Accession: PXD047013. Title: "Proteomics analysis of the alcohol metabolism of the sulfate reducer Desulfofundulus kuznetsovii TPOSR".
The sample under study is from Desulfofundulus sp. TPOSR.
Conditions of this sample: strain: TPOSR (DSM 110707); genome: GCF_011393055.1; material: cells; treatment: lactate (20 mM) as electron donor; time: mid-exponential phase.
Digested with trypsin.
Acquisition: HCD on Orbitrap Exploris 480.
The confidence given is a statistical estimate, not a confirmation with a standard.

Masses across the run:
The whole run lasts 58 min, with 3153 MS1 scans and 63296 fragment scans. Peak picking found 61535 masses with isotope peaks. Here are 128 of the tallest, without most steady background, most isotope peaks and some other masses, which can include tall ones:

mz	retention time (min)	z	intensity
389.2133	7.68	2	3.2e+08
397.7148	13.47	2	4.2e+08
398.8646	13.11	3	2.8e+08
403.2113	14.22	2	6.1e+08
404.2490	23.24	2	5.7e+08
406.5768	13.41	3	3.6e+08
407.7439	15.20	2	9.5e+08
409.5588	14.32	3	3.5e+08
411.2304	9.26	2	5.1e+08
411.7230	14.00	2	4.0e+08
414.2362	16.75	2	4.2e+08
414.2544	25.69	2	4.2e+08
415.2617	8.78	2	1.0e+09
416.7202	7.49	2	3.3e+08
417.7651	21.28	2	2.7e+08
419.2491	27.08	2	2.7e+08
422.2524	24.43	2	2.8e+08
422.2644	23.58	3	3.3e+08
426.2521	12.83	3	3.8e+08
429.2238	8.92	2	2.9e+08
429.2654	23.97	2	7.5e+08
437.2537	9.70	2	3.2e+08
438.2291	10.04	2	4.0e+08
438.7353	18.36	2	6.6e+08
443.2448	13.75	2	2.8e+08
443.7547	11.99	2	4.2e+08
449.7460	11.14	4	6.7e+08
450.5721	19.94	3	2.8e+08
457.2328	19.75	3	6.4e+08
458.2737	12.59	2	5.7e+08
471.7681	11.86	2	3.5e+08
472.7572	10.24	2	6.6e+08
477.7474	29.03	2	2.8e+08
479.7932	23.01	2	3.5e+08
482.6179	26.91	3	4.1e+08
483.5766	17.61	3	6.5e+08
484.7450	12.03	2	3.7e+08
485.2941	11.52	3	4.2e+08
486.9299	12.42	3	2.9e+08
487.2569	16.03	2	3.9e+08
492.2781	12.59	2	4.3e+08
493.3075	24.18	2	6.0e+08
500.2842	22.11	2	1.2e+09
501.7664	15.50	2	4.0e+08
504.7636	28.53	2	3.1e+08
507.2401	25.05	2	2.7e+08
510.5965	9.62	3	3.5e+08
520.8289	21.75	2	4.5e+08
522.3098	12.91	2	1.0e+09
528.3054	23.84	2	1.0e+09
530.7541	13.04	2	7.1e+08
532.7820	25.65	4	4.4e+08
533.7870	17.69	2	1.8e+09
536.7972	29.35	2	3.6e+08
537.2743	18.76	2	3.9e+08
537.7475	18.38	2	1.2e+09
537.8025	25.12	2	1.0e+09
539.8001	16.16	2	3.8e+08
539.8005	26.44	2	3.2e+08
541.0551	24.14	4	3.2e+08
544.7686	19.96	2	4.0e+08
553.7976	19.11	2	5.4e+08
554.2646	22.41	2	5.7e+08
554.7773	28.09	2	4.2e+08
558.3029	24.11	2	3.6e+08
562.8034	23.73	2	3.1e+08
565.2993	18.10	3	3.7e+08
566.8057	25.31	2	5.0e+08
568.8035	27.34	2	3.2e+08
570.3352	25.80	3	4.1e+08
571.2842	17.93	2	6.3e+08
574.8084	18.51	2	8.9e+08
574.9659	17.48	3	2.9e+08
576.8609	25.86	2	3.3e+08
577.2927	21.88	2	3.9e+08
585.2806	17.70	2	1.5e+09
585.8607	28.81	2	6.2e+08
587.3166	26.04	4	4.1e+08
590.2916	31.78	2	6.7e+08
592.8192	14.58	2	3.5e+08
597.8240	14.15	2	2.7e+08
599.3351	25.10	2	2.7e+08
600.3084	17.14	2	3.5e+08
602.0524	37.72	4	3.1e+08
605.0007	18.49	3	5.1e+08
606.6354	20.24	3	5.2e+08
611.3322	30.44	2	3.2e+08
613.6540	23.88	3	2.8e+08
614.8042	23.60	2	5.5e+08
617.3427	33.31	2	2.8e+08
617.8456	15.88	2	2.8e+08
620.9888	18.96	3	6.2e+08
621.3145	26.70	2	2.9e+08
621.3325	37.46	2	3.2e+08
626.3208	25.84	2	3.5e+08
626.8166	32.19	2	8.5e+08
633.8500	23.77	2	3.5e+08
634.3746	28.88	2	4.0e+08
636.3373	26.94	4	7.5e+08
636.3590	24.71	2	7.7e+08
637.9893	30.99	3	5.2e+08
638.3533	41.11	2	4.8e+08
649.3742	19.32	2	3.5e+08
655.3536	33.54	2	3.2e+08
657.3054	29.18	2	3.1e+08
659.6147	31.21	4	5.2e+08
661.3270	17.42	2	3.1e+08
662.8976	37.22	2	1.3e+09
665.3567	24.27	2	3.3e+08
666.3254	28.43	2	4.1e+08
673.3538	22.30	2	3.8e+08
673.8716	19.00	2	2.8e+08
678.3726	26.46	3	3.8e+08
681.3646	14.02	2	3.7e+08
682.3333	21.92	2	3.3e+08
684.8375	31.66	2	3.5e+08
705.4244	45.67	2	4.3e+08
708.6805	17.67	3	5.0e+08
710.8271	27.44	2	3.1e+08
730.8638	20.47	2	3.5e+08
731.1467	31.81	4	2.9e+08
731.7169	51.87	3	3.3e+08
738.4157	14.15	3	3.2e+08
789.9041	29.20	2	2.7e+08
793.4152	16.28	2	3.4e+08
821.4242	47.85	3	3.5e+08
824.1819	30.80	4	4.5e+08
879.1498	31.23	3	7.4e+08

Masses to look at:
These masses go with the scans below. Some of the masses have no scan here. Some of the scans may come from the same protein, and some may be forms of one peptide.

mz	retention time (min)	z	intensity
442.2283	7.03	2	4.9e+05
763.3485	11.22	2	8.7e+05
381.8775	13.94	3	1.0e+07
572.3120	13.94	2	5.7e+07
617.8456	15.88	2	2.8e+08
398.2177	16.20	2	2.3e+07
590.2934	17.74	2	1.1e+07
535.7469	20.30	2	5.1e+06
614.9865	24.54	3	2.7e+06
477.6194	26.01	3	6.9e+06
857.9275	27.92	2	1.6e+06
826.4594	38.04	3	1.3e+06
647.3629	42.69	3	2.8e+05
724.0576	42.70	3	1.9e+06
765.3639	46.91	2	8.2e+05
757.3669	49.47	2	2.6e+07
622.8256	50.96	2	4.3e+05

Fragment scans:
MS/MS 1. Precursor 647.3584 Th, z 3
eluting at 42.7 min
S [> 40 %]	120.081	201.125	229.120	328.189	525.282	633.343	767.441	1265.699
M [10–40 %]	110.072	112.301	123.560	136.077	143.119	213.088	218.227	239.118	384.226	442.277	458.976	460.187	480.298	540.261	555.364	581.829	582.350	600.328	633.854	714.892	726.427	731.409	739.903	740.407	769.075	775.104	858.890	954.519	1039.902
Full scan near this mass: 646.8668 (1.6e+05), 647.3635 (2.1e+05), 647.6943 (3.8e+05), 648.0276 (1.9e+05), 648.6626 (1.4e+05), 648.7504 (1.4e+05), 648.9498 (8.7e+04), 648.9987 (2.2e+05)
Suggested sequence: DIVALYPDVEVVFPVHK
Match probability: 0.90
Source protein: UDP-N-acetylglucosamine 2-epimerase (non-hydrolyzing) (SAMN02745219_02058, A0A1M6HN96, Desulfofundulus thermosubterraneus)
Peak assignments: 201.125 [a2]; 633.343 [y11 2+]; 229.120 [b2]; 1265.699 [y11]; 328.189 [b3]; 120.081 [F immonium]; 136.077 [Y immonium]; 213.088 [internal PD]; 714.892 [y12 2+]; 726.427 [y6]; 110.072 [H immonium]; 480.298 [y4]

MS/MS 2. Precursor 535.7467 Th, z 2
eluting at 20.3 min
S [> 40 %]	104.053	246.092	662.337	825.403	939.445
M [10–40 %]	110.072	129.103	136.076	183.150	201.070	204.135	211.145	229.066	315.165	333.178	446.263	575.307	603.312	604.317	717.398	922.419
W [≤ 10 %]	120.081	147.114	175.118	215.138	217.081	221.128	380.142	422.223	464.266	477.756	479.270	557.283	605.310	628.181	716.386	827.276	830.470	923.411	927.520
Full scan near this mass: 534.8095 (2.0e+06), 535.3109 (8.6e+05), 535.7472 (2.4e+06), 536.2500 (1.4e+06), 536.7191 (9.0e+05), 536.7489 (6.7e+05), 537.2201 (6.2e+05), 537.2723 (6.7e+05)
Suggested sequence: MNYSELEGK
Match probability: 0.99
Source protein: Transcription termination factor Rho (rho, A0A6N7IT40, Desulfofundulus thermobenzoicus)
Peak assignments: 104.053 [M immonium]; 825.403 [y7]; 662.337 [y6]; 246.092 [b2]; 939.445 [y8]; 204.135 [y2]; 446.263 [y4]; 922.419 [y8-NH3]; 575.307 [y5]; 333.178 [y3]; 229.066 [b2-NH3]; 129.103 [y1-H2O]; 136.076 [Y immonium]; 315.165 [y3-H2O]; 147.114 [y1]; 217.081 [internal SE]

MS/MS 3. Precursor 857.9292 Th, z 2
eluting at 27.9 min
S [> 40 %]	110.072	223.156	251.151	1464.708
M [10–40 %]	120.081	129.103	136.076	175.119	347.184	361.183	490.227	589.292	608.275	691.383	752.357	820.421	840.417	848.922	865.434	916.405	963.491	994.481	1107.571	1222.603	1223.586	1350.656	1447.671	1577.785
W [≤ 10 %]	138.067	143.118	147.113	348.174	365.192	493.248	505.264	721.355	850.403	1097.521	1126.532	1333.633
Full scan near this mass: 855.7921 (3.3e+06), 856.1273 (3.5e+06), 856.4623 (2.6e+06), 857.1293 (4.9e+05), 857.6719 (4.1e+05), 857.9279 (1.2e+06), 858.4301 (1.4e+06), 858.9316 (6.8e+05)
Suggested sequence: unknown

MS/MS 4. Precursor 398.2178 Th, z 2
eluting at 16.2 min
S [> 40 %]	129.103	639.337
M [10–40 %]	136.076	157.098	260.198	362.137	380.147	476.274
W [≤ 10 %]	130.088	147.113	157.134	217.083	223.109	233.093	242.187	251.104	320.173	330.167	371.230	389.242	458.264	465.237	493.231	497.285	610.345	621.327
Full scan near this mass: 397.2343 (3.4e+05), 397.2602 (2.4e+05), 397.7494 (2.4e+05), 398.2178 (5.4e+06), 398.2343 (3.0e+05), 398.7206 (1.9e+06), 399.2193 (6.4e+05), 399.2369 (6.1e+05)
Suggested sequence: GVYSELK
Match probability: 0.99
Source protein: Protein translocase subunit SecE (secE, A0A1M6LZT0, Desulfofundulus thermosubterraneus)
Peak assignments: 129.103 [a2]; 639.337 [y5]; 136.076 [Y immonium]; 476.274 [y4]; 260.198 [y2]; 157.098 [b2]; 362.137 [internal YSE-H2O]; 380.147 [internal YSE]; 147.113 [y1]; 371.230 [y3-H2O]; 389.242 [y3]; 621.327 [y5-H2O]; 320.173 [y5 2+]; 251.104 [internal YS]; 233.093 [internal YS-H2O]; 493.231 [internal YSEL]; 217.083 [internal SE]; 130.088 [y1-NH3]; 330.167 [internal SEL]; 242.187 [y2-H2O]; 223.109 [internal YS-CO]; 458.264 [y4-H2O]

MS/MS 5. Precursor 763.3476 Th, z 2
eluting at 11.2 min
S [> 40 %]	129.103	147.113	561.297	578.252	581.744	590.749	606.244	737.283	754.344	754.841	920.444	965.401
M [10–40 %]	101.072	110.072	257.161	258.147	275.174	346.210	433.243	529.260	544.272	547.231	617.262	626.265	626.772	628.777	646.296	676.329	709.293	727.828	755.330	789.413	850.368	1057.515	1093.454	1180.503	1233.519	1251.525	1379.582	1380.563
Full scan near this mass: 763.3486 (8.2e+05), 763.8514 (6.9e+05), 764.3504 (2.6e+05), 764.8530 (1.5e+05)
Suggested sequence: AYD(-18.01)HHMLDQSAQK
Match probability: 0.90
Source protein: Small ribosomal subunit protein uS10 (rpsJ, A0A1M6G7F8, Desulfofundulus thermosubterraneus)
Peak assignments: 754.841 [prec-NH3 2+]; 965.401 [b8]; 581.744 [b10-H2O 2+]; 754.344 [prec-H2O 2+]; 578.252 [a5]; 920.444 [y8]; 606.244 [b5]; 737.283 [b6]; 129.103 [y1-H2O]; 590.749 [b10 2+]; 561.297 [y5]; 147.113 [y1]; 676.329 [y6]; 258.147 [y2-NH3]; 275.174 [y2]; 789.413 [y7]; 1093.454 [b9]; 101.072 [Q immonium]; 850.368 [b7]; 617.262 [b11-H2O 2+]; 1251.525 [b11]; 1379.582 [b12]; 727.828 [y12 2+]; 547.231 [b9 2+]; 433.243 [y4]; 1233.519 [b11-H2O]; 110.072 [H immonium]; 257.161 [y2-H2O]; 626.772 [b11 2+ 13C]; 346.210 [y3]; 544.272 [y5-NH3]; 1057.515 [y9]; 646.296 [y11 2+]; 626.265 [b11 2+]; 529.260 [y9 2+]; 709.293 [a6]

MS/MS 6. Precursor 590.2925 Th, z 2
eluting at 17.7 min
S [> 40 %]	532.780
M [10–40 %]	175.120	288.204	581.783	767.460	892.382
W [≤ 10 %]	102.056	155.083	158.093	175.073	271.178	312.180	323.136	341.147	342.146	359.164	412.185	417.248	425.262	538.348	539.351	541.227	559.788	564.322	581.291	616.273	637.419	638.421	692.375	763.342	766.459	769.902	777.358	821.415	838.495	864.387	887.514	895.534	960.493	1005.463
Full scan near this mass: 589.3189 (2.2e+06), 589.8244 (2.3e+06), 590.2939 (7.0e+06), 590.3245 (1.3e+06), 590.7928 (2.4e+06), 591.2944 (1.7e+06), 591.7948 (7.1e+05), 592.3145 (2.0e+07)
Suggested sequence: DSREQFEIR
Match probability: 0.99
Source protein: Small ribosomal subunit protein uS10 (rpsJ, A0A1M6G7F8, Desulfofundulus thermosubterraneus)
Peak assignments: 532.780 [y8 2+]; 288.204 [y2]; 892.382 [b7]; 175.120 [y1]; 581.783 [prec-NH3 2+]; 821.415 [y6]; 581.291 [prec-H2O 2+]; 864.387 [a7]; 1005.463 [b8]; 692.375 [y5]; 342.146 [b3-NH3]; 763.342 [b6]; 564.322 [y4]; 359.164 [b3]; 271.178 [y2-NH3]; 960.493 [y7-NH3]; 616.273 [b5]; 417.248 [y3]; 158.093 [y1-NH3]; 175.073 [a2]; 102.056 [E immonium]

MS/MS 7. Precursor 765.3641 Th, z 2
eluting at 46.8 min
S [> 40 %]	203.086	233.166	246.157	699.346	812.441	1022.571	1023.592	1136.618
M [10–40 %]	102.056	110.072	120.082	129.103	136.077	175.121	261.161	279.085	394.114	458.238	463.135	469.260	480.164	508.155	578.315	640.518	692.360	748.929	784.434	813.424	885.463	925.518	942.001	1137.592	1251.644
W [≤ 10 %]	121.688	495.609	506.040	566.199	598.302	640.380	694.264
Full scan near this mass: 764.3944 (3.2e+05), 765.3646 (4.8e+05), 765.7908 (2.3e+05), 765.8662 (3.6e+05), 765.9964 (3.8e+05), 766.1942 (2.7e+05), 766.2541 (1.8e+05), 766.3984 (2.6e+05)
Suggested sequence: M(+15.99)MDNPLITEFFR
Match probability: 0.65
Other contenders: MM(+15.99)DNPLITEFFR (prob. 0.35)
Source protein: Cell fate regulator YlbF, YheA/YmcA/DUF963 family (Controls sporulation, competence, biofilm development) (SAMN02745219_00453, A0A1M6BMU0, Desulfofundulus thermosubterraneus)
Peak assignments, taking the likeliest candidate: 1022.571 [y8]; 699.346 [y5]; 1136.618 [y9]; 812.441 [y6]; 120.082 [F immonium]; 1251.644 [y10]; 279.085 [b2]; 925.518 [y7]; 175.121 [y1]; 508.155 [b4]; 469.260 [y3]; 394.114 [b3]; 102.056 [E immonium]; 480.164 [a4]; 598.302 [y4]

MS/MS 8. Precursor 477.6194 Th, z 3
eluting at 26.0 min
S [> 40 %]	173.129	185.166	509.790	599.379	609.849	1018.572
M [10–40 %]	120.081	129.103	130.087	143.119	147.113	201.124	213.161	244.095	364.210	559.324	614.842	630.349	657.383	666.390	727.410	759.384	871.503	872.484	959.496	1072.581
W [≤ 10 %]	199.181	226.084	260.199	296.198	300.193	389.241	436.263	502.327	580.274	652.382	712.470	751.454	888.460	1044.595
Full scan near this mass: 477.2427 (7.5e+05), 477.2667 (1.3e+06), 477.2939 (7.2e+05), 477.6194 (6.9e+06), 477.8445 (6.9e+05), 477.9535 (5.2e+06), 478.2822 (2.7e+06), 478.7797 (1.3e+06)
Suggested sequence: VLTVFGTRPEAIK
Match probability: 0.99
Source protein: UDP-N-acetylglucosamine 2-epimerase (non-hydrolyzing) (SAMN02745219_02058, A0A1M6HN96, Desulfofundulus thermosubterraneus)
Peak assignments: 609.849 [y11 2+]; 185.166 [a2]; 1018.572 [y9]; 173.129 [internal TV-CO]; 509.790 [y9 2+]; 147.113 [y1]; 559.324 [y10 2+]; 666.390 [y12 2+]; 871.503 [y8]; 201.124 [internal TV]; 129.103 [y1-H2O]; 213.161 [b2]; 130.087 [y1-NH3]; 120.081 [F immonium]; 657.383 [y12-H2O 2+]; 296.198 [b3-H2O]; 260.199 [y2]

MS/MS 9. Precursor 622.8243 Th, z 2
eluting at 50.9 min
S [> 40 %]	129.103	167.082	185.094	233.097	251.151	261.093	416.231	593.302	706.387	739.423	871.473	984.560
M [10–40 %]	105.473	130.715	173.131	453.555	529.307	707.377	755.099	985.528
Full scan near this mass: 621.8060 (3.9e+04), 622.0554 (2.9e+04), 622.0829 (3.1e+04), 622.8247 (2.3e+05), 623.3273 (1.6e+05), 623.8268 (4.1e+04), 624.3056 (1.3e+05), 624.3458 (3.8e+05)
Suggested sequence: EMLDQVLHLF
Match probability: 0.85
Source protein: UDP-N-acetylglucosamine 2-epimerase (non-hydrolyzing) (SAMN02745219_02058, A0A1M6HN96, Desulfofundulus thermosubterraneus)
Peak assignments: 416.231 [y3]; 233.097 [a2]; 871.473 [y7]; 984.560 [y8]; 251.151 [internal LH]; 261.093 [b2]; 739.423 [y6-NH3]; 529.307 [y4]

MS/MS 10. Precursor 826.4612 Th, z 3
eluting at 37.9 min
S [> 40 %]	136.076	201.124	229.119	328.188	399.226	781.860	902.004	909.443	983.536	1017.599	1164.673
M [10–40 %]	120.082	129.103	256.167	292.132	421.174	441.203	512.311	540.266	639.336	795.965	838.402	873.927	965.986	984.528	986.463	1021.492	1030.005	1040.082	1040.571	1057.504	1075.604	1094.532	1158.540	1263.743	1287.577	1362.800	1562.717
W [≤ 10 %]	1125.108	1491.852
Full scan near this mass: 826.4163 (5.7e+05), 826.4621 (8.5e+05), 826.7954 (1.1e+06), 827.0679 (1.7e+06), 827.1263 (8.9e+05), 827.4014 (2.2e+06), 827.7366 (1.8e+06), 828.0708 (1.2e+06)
Compared with scan 1, this peptide measures about 537.31 Da heavier. Recurring here: scan 1's b2 and b3. Shifted by that mass, divided by the ion's charge: that scan's y4 to 1017.599 (y9 here), y6 to 1263.743 (y11 here), y11 2+ to 902.004 (y16 2+ here), y12 2+ to 983.536 (y17 2+ here).
Suggested sequence: DIVALYPDVEVVFPVHKNPAVR
Match probability: 0.99
Source protein: UDP-N-acetylglucosamine 2-epimerase (non-hydrolyzing) (SAMN02745219_02058, A0A1M6HN96, Desulfofundulus thermosubterraneus)
Peak assignments: 902.004 [y16 2+]; 983.536 [y17 2+]; 1017.599 [y9]; 136.076 [Y immonium]; 229.119 [b2]; 399.226 [b4]; 201.124 [a2]; 328.188 [b3]; 1164.673 [y10]; 1075.604 [y19 2+]; 1263.743 [y11]; 1040.082 [y18 2+]; 512.311 [b5]; 540.266 [internal PDVEV]; 639.336 [internal PDVEVV]; 441.203 [internal PDVE]; 795.965 [y14 2+]; 120.082 [F immonium]; 1362.800 [y12]; 1491.852 [y13]

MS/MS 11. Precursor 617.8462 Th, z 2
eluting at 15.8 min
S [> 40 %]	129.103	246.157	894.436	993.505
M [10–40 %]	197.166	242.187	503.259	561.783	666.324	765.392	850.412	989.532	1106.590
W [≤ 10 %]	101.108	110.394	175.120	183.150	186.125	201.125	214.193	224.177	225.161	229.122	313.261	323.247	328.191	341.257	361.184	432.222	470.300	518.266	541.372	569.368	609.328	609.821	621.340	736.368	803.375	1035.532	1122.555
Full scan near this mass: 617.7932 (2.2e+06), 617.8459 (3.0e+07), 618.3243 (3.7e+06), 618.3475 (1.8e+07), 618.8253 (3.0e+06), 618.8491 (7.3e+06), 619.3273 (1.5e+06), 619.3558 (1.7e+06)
Suggested sequence: KIVFESNLER
Match probability: 0.55
Other contenders: KIVEFSNLER (prob. 0.25)
Source protein: Uncharacterized protein (GFC01_17595, A0A6N7IWN7, Desulfofundulus thermobenzoicus), if the peptide is right
Peak assignments, taking the likeliest candidate: 993.505 [y8]; 894.436 [y7]; 1106.590 [y9]; 242.187 [b2]; 341.257 [b3]; 609.328 [prec-NH3 2+]; 101.108 [a1]; 214.193 [a2]; 175.120 [y1]; 224.177 [b2-H2O]; 313.261 [a3]; 323.247 [b3-H2O]; 225.161 [b2-NH3]
Probably mixed in: LSGKNDFIGER (2+), giving 201.125 [b2]; 361.184 [y3]; 621.340 [y5]; 736.368 [y6]; 850.412 [y7]; 1035.532 [y9]; 1122.555 [y10]

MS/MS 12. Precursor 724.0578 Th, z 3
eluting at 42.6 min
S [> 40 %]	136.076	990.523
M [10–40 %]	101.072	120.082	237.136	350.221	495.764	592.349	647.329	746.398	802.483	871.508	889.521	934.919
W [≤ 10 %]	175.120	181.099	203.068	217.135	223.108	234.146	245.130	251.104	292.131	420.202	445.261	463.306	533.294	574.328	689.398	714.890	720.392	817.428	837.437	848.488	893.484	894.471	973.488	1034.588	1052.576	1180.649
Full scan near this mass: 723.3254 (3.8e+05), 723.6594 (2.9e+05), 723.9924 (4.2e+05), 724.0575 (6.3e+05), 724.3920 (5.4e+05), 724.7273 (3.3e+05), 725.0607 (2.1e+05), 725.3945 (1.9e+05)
Suggested sequence: VHLIEPLSYQPFVNLMNR
Match probability: 0.99
Source protein: UDP-N-acetylglucosamine 2-epimerase (non-hydrolyzing) (SAMN02745219_02058, A0A1M6HN96, Desulfofundulus thermosubterraneus)
Peak assignments: 990.523 [y8]; 136.076 [Y immonium]; 592.349 [b5]; 746.398 [y6]; 871.508 [b8-H2O]; 495.764 [y8 2+]; 647.329 [y5]; 889.521 [b8]; 101.072 [Q immonium]; 350.221 [b3]; 120.082 [F immonium]; 237.136 [b2]; 802.483 [b7]; 292.131 [internal YQ]; 245.130 [internal PF]; 463.306 [b4]; 223.108 [internal SY-CO]; 893.484 [y7]; 175.120 [y1]; 251.104 [internal SY]; 420.202 [y3]; 217.135 [internal PF-CO]; 574.328 [b5-H2O]; 1180.649 [b10]; 1052.576 [b9]; 533.294 [y4]; 689.398 [b6]; 973.488 [y8-NH3]; 445.261 [b8 2+]

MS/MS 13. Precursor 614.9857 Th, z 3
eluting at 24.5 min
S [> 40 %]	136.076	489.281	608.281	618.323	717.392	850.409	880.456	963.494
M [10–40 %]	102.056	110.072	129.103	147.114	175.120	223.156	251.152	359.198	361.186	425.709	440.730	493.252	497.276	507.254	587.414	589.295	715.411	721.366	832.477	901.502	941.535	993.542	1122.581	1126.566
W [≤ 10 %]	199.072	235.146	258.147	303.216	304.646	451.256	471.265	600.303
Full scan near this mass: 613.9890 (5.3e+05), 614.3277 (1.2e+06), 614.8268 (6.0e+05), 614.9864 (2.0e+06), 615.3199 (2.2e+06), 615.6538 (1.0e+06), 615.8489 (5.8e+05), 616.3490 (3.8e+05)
Suggested sequence: unidentified

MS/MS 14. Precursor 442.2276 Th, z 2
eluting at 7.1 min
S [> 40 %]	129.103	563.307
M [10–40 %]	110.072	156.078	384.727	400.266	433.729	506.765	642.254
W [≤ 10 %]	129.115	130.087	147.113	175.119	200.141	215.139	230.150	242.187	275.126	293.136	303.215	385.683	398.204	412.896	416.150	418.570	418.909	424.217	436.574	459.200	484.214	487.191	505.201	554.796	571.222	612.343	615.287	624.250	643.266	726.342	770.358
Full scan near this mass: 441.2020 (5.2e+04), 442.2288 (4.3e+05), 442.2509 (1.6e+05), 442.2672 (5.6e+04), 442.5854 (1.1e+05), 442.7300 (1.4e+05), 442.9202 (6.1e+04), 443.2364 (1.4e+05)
Suggested sequence: LKAYDHH
Match probability: 0.98
Source protein: Small ribosomal subunit protein uS10 (rpsJ, A0A1M6G7F8, Desulfofundulus thermosubterraneus)
Peak assignments: 642.254 [y5]; 156.078 [y1]; 110.072 [H immonium]; 385.683 [y6 2+]; 242.187 [b2]; 275.126 [y2-H2O]; 293.136 [y2]; 624.250 [y5-H2O]; 571.222 [y4]; 770.358 [y6]

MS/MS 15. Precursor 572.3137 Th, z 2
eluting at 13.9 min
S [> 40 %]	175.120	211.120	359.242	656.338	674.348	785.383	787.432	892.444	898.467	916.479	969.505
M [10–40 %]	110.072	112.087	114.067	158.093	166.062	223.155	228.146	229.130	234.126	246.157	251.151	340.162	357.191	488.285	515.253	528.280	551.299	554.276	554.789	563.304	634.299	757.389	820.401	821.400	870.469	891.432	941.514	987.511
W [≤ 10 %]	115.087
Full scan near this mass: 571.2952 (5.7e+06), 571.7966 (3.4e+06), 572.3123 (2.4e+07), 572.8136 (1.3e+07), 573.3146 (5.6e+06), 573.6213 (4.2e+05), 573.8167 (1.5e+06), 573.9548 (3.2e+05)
Suggested sequence: ARELGEEIAR
Match probability: 0.99
Source protein: Cell fate regulator YlbF, YheA/YmcA/DUF963 family (Controls sporulation, competence, biofilm development) (SAMN02745219_00453, A0A1M6BMU0, Desulfofundulus thermosubterraneus)
Peak assignments: 785.383 [b7]; 175.120 [y1]; 916.479 [y8]; 969.505 [b9]; 674.348 [y6]; 898.467 [b8]; 211.120 [b2-NH3]; 787.432 [y7]; 656.338 [b6]; 359.242 [y3]; 528.280 [y9-NH3 2+]; 488.285 [y4]; 340.162 [b3-NH3]; 941.514 [a9]; 563.304 [prec-H2O 2+]; 229.130 [y2-NH3]; 228.146 [b2]; 158.093 [y1-NH3]; 246.157 [y2]; 757.389 [a7]; 870.469 [a8]; 112.087 [R-NH3 immonium]; 357.191 [b3]

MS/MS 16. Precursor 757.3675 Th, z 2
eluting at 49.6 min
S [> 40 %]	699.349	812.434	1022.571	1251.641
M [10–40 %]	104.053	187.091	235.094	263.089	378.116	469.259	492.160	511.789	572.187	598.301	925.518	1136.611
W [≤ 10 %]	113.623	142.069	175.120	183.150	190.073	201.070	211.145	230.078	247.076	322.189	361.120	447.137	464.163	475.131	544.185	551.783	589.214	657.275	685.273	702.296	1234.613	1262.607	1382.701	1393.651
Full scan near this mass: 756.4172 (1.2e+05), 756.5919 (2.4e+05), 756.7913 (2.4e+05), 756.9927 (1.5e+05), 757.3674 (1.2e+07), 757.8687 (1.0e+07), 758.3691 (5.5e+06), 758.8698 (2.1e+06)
Suggested sequence: MMDNPLITEFFR
Match probability: 0.99
Source protein: Cell fate regulator YlbF, YheA/YmcA/DUF963 family (Controls sporulation, competence, biofilm development) (SAMN02745219_00453, A0A1M6BMU0, Desulfofundulus thermosubterraneus)
Peak assignments: 1022.571 [y8]; 699.349 [y5]; 812.434 [y6]; 1251.641 [y10]; 235.094 [a2]; 104.053 [M immonium]; 925.518 [y7]; 1136.611 [y9]; 511.789 [y8 2+]; 378.116 [b3]; 263.089 [b2]; 598.301 [y4]; 492.160 [b4]; 572.187 [b5-NH3]; 469.259 [y3]; 361.120 [internal MDN]; 175.120 [y1]; 183.150 [internal PL-CO]; 685.273 [b6-NH3]; 475.131 [b4-NH3]; 211.145 [internal PL]; 464.163 [a4]; 1234.613 [y10-NH3]; 702.296 [b6]; 322.189 [y2]; 247.076 [internal MD]; 589.214 [b5]; 230.078 [internal DN]

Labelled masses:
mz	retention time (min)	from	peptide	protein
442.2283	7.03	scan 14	LKAYDHH	rpsJ
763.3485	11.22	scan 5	AYD(-18.01)HHMLDQSAQK	rpsJ
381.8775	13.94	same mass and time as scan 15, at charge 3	ARELGEEIAR	Cell fate regulator YlbF, YheA/YmcA/DUF963 family (Controls sporulation, competence, biofilm development) (A0A1M6BMU0)
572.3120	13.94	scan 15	ARELGEEIAR	Cell fate regulator YlbF, YheA/YmcA/DUF963 family (Controls sporulation, competence, biofilm development) (A0A1M6BMU0)
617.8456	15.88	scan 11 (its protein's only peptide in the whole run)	KIVFESNLER (uncertain)	Uncharacterized protein (A0A6N7IWN7), if the peptide is right (rests on one peptide)
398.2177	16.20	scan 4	GVYSELK	secE
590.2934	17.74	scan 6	DSREQFEIR	rpsJ
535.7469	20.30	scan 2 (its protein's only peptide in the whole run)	MNYSELEGK	rho (rests on one peptide)
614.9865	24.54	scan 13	unknown	-
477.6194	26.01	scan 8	VLTVFGTRPEAIK	UDP-N-acetylglucosamine 2-epimerase (non-hydrolyzing) (A0A1M6HN96)
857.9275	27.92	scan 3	unknown	-
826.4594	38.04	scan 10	DIVALYPDVEVVFPVHKNPAVR	UDP-N-acetylglucosamine 2-epimerase (non-hydrolyzing) (A0A1M6HN96)
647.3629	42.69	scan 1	DIVALYPDVEVVFPVHK	UDP-N-acetylglucosamine 2-epimerase (non-hydrolyzing) (A0A1M6HN96)
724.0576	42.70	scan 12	VHLIEPLSYQPFVNLMNR	UDP-N-acetylglucosamine 2-epimerase (non-hydrolyzing) (A0A1M6HN96)
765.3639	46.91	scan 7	M(+15.99)MDNPLITEFFR (site uncertain)	Cell fate regulator YlbF, YheA/YmcA/DUF963 family (Controls sporulation, competence, biofilm development) (A0A1M6BMU0)
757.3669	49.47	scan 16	MMDNPLITEFFR	Cell fate regulator YlbF, YheA/YmcA/DUF963 family (Controls sporulation, competence, biofilm development) (A0A1M6BMU0)
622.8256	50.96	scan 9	EMLDQVLHLF	UDP-N-acetylglucosamine 2-epimerase (non-hydrolyzing) (A0A1M6HN96)

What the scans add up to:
- Scans 1, 8, 9, 10 and 12: 5 peptides of UDP-N-acetylglucosamine 2-epimerase (non-hydrolyzing) (SAMN02745219_02058, A0A1M6HN96, Desulfofundulus thermosubterraneus). These scans cover residues 4-16, 43-52, 228-249 and 262-279 of its 381 residues.
- Scans 5, 6 and 14: 3 peptides of Small ribosomal subunit protein uS10 (rpsJ, A0A1M6G7F8, Desulfofundulus thermosubterraneus). These scans cover residues 10-24 and 60-68 of its 102 residues.
- Scans 7, 15 and 16: 2 peptides of Cell fate regulator YlbF, YheA/YmcA/DUF963 family (Controls sporulation, competence, biofilm development) (SAMN02745219_00453, A0A1M6BMU0, Desulfofundulus thermosubterraneus). These scans cover residues 7-16 and 75-86 of its 126 residues.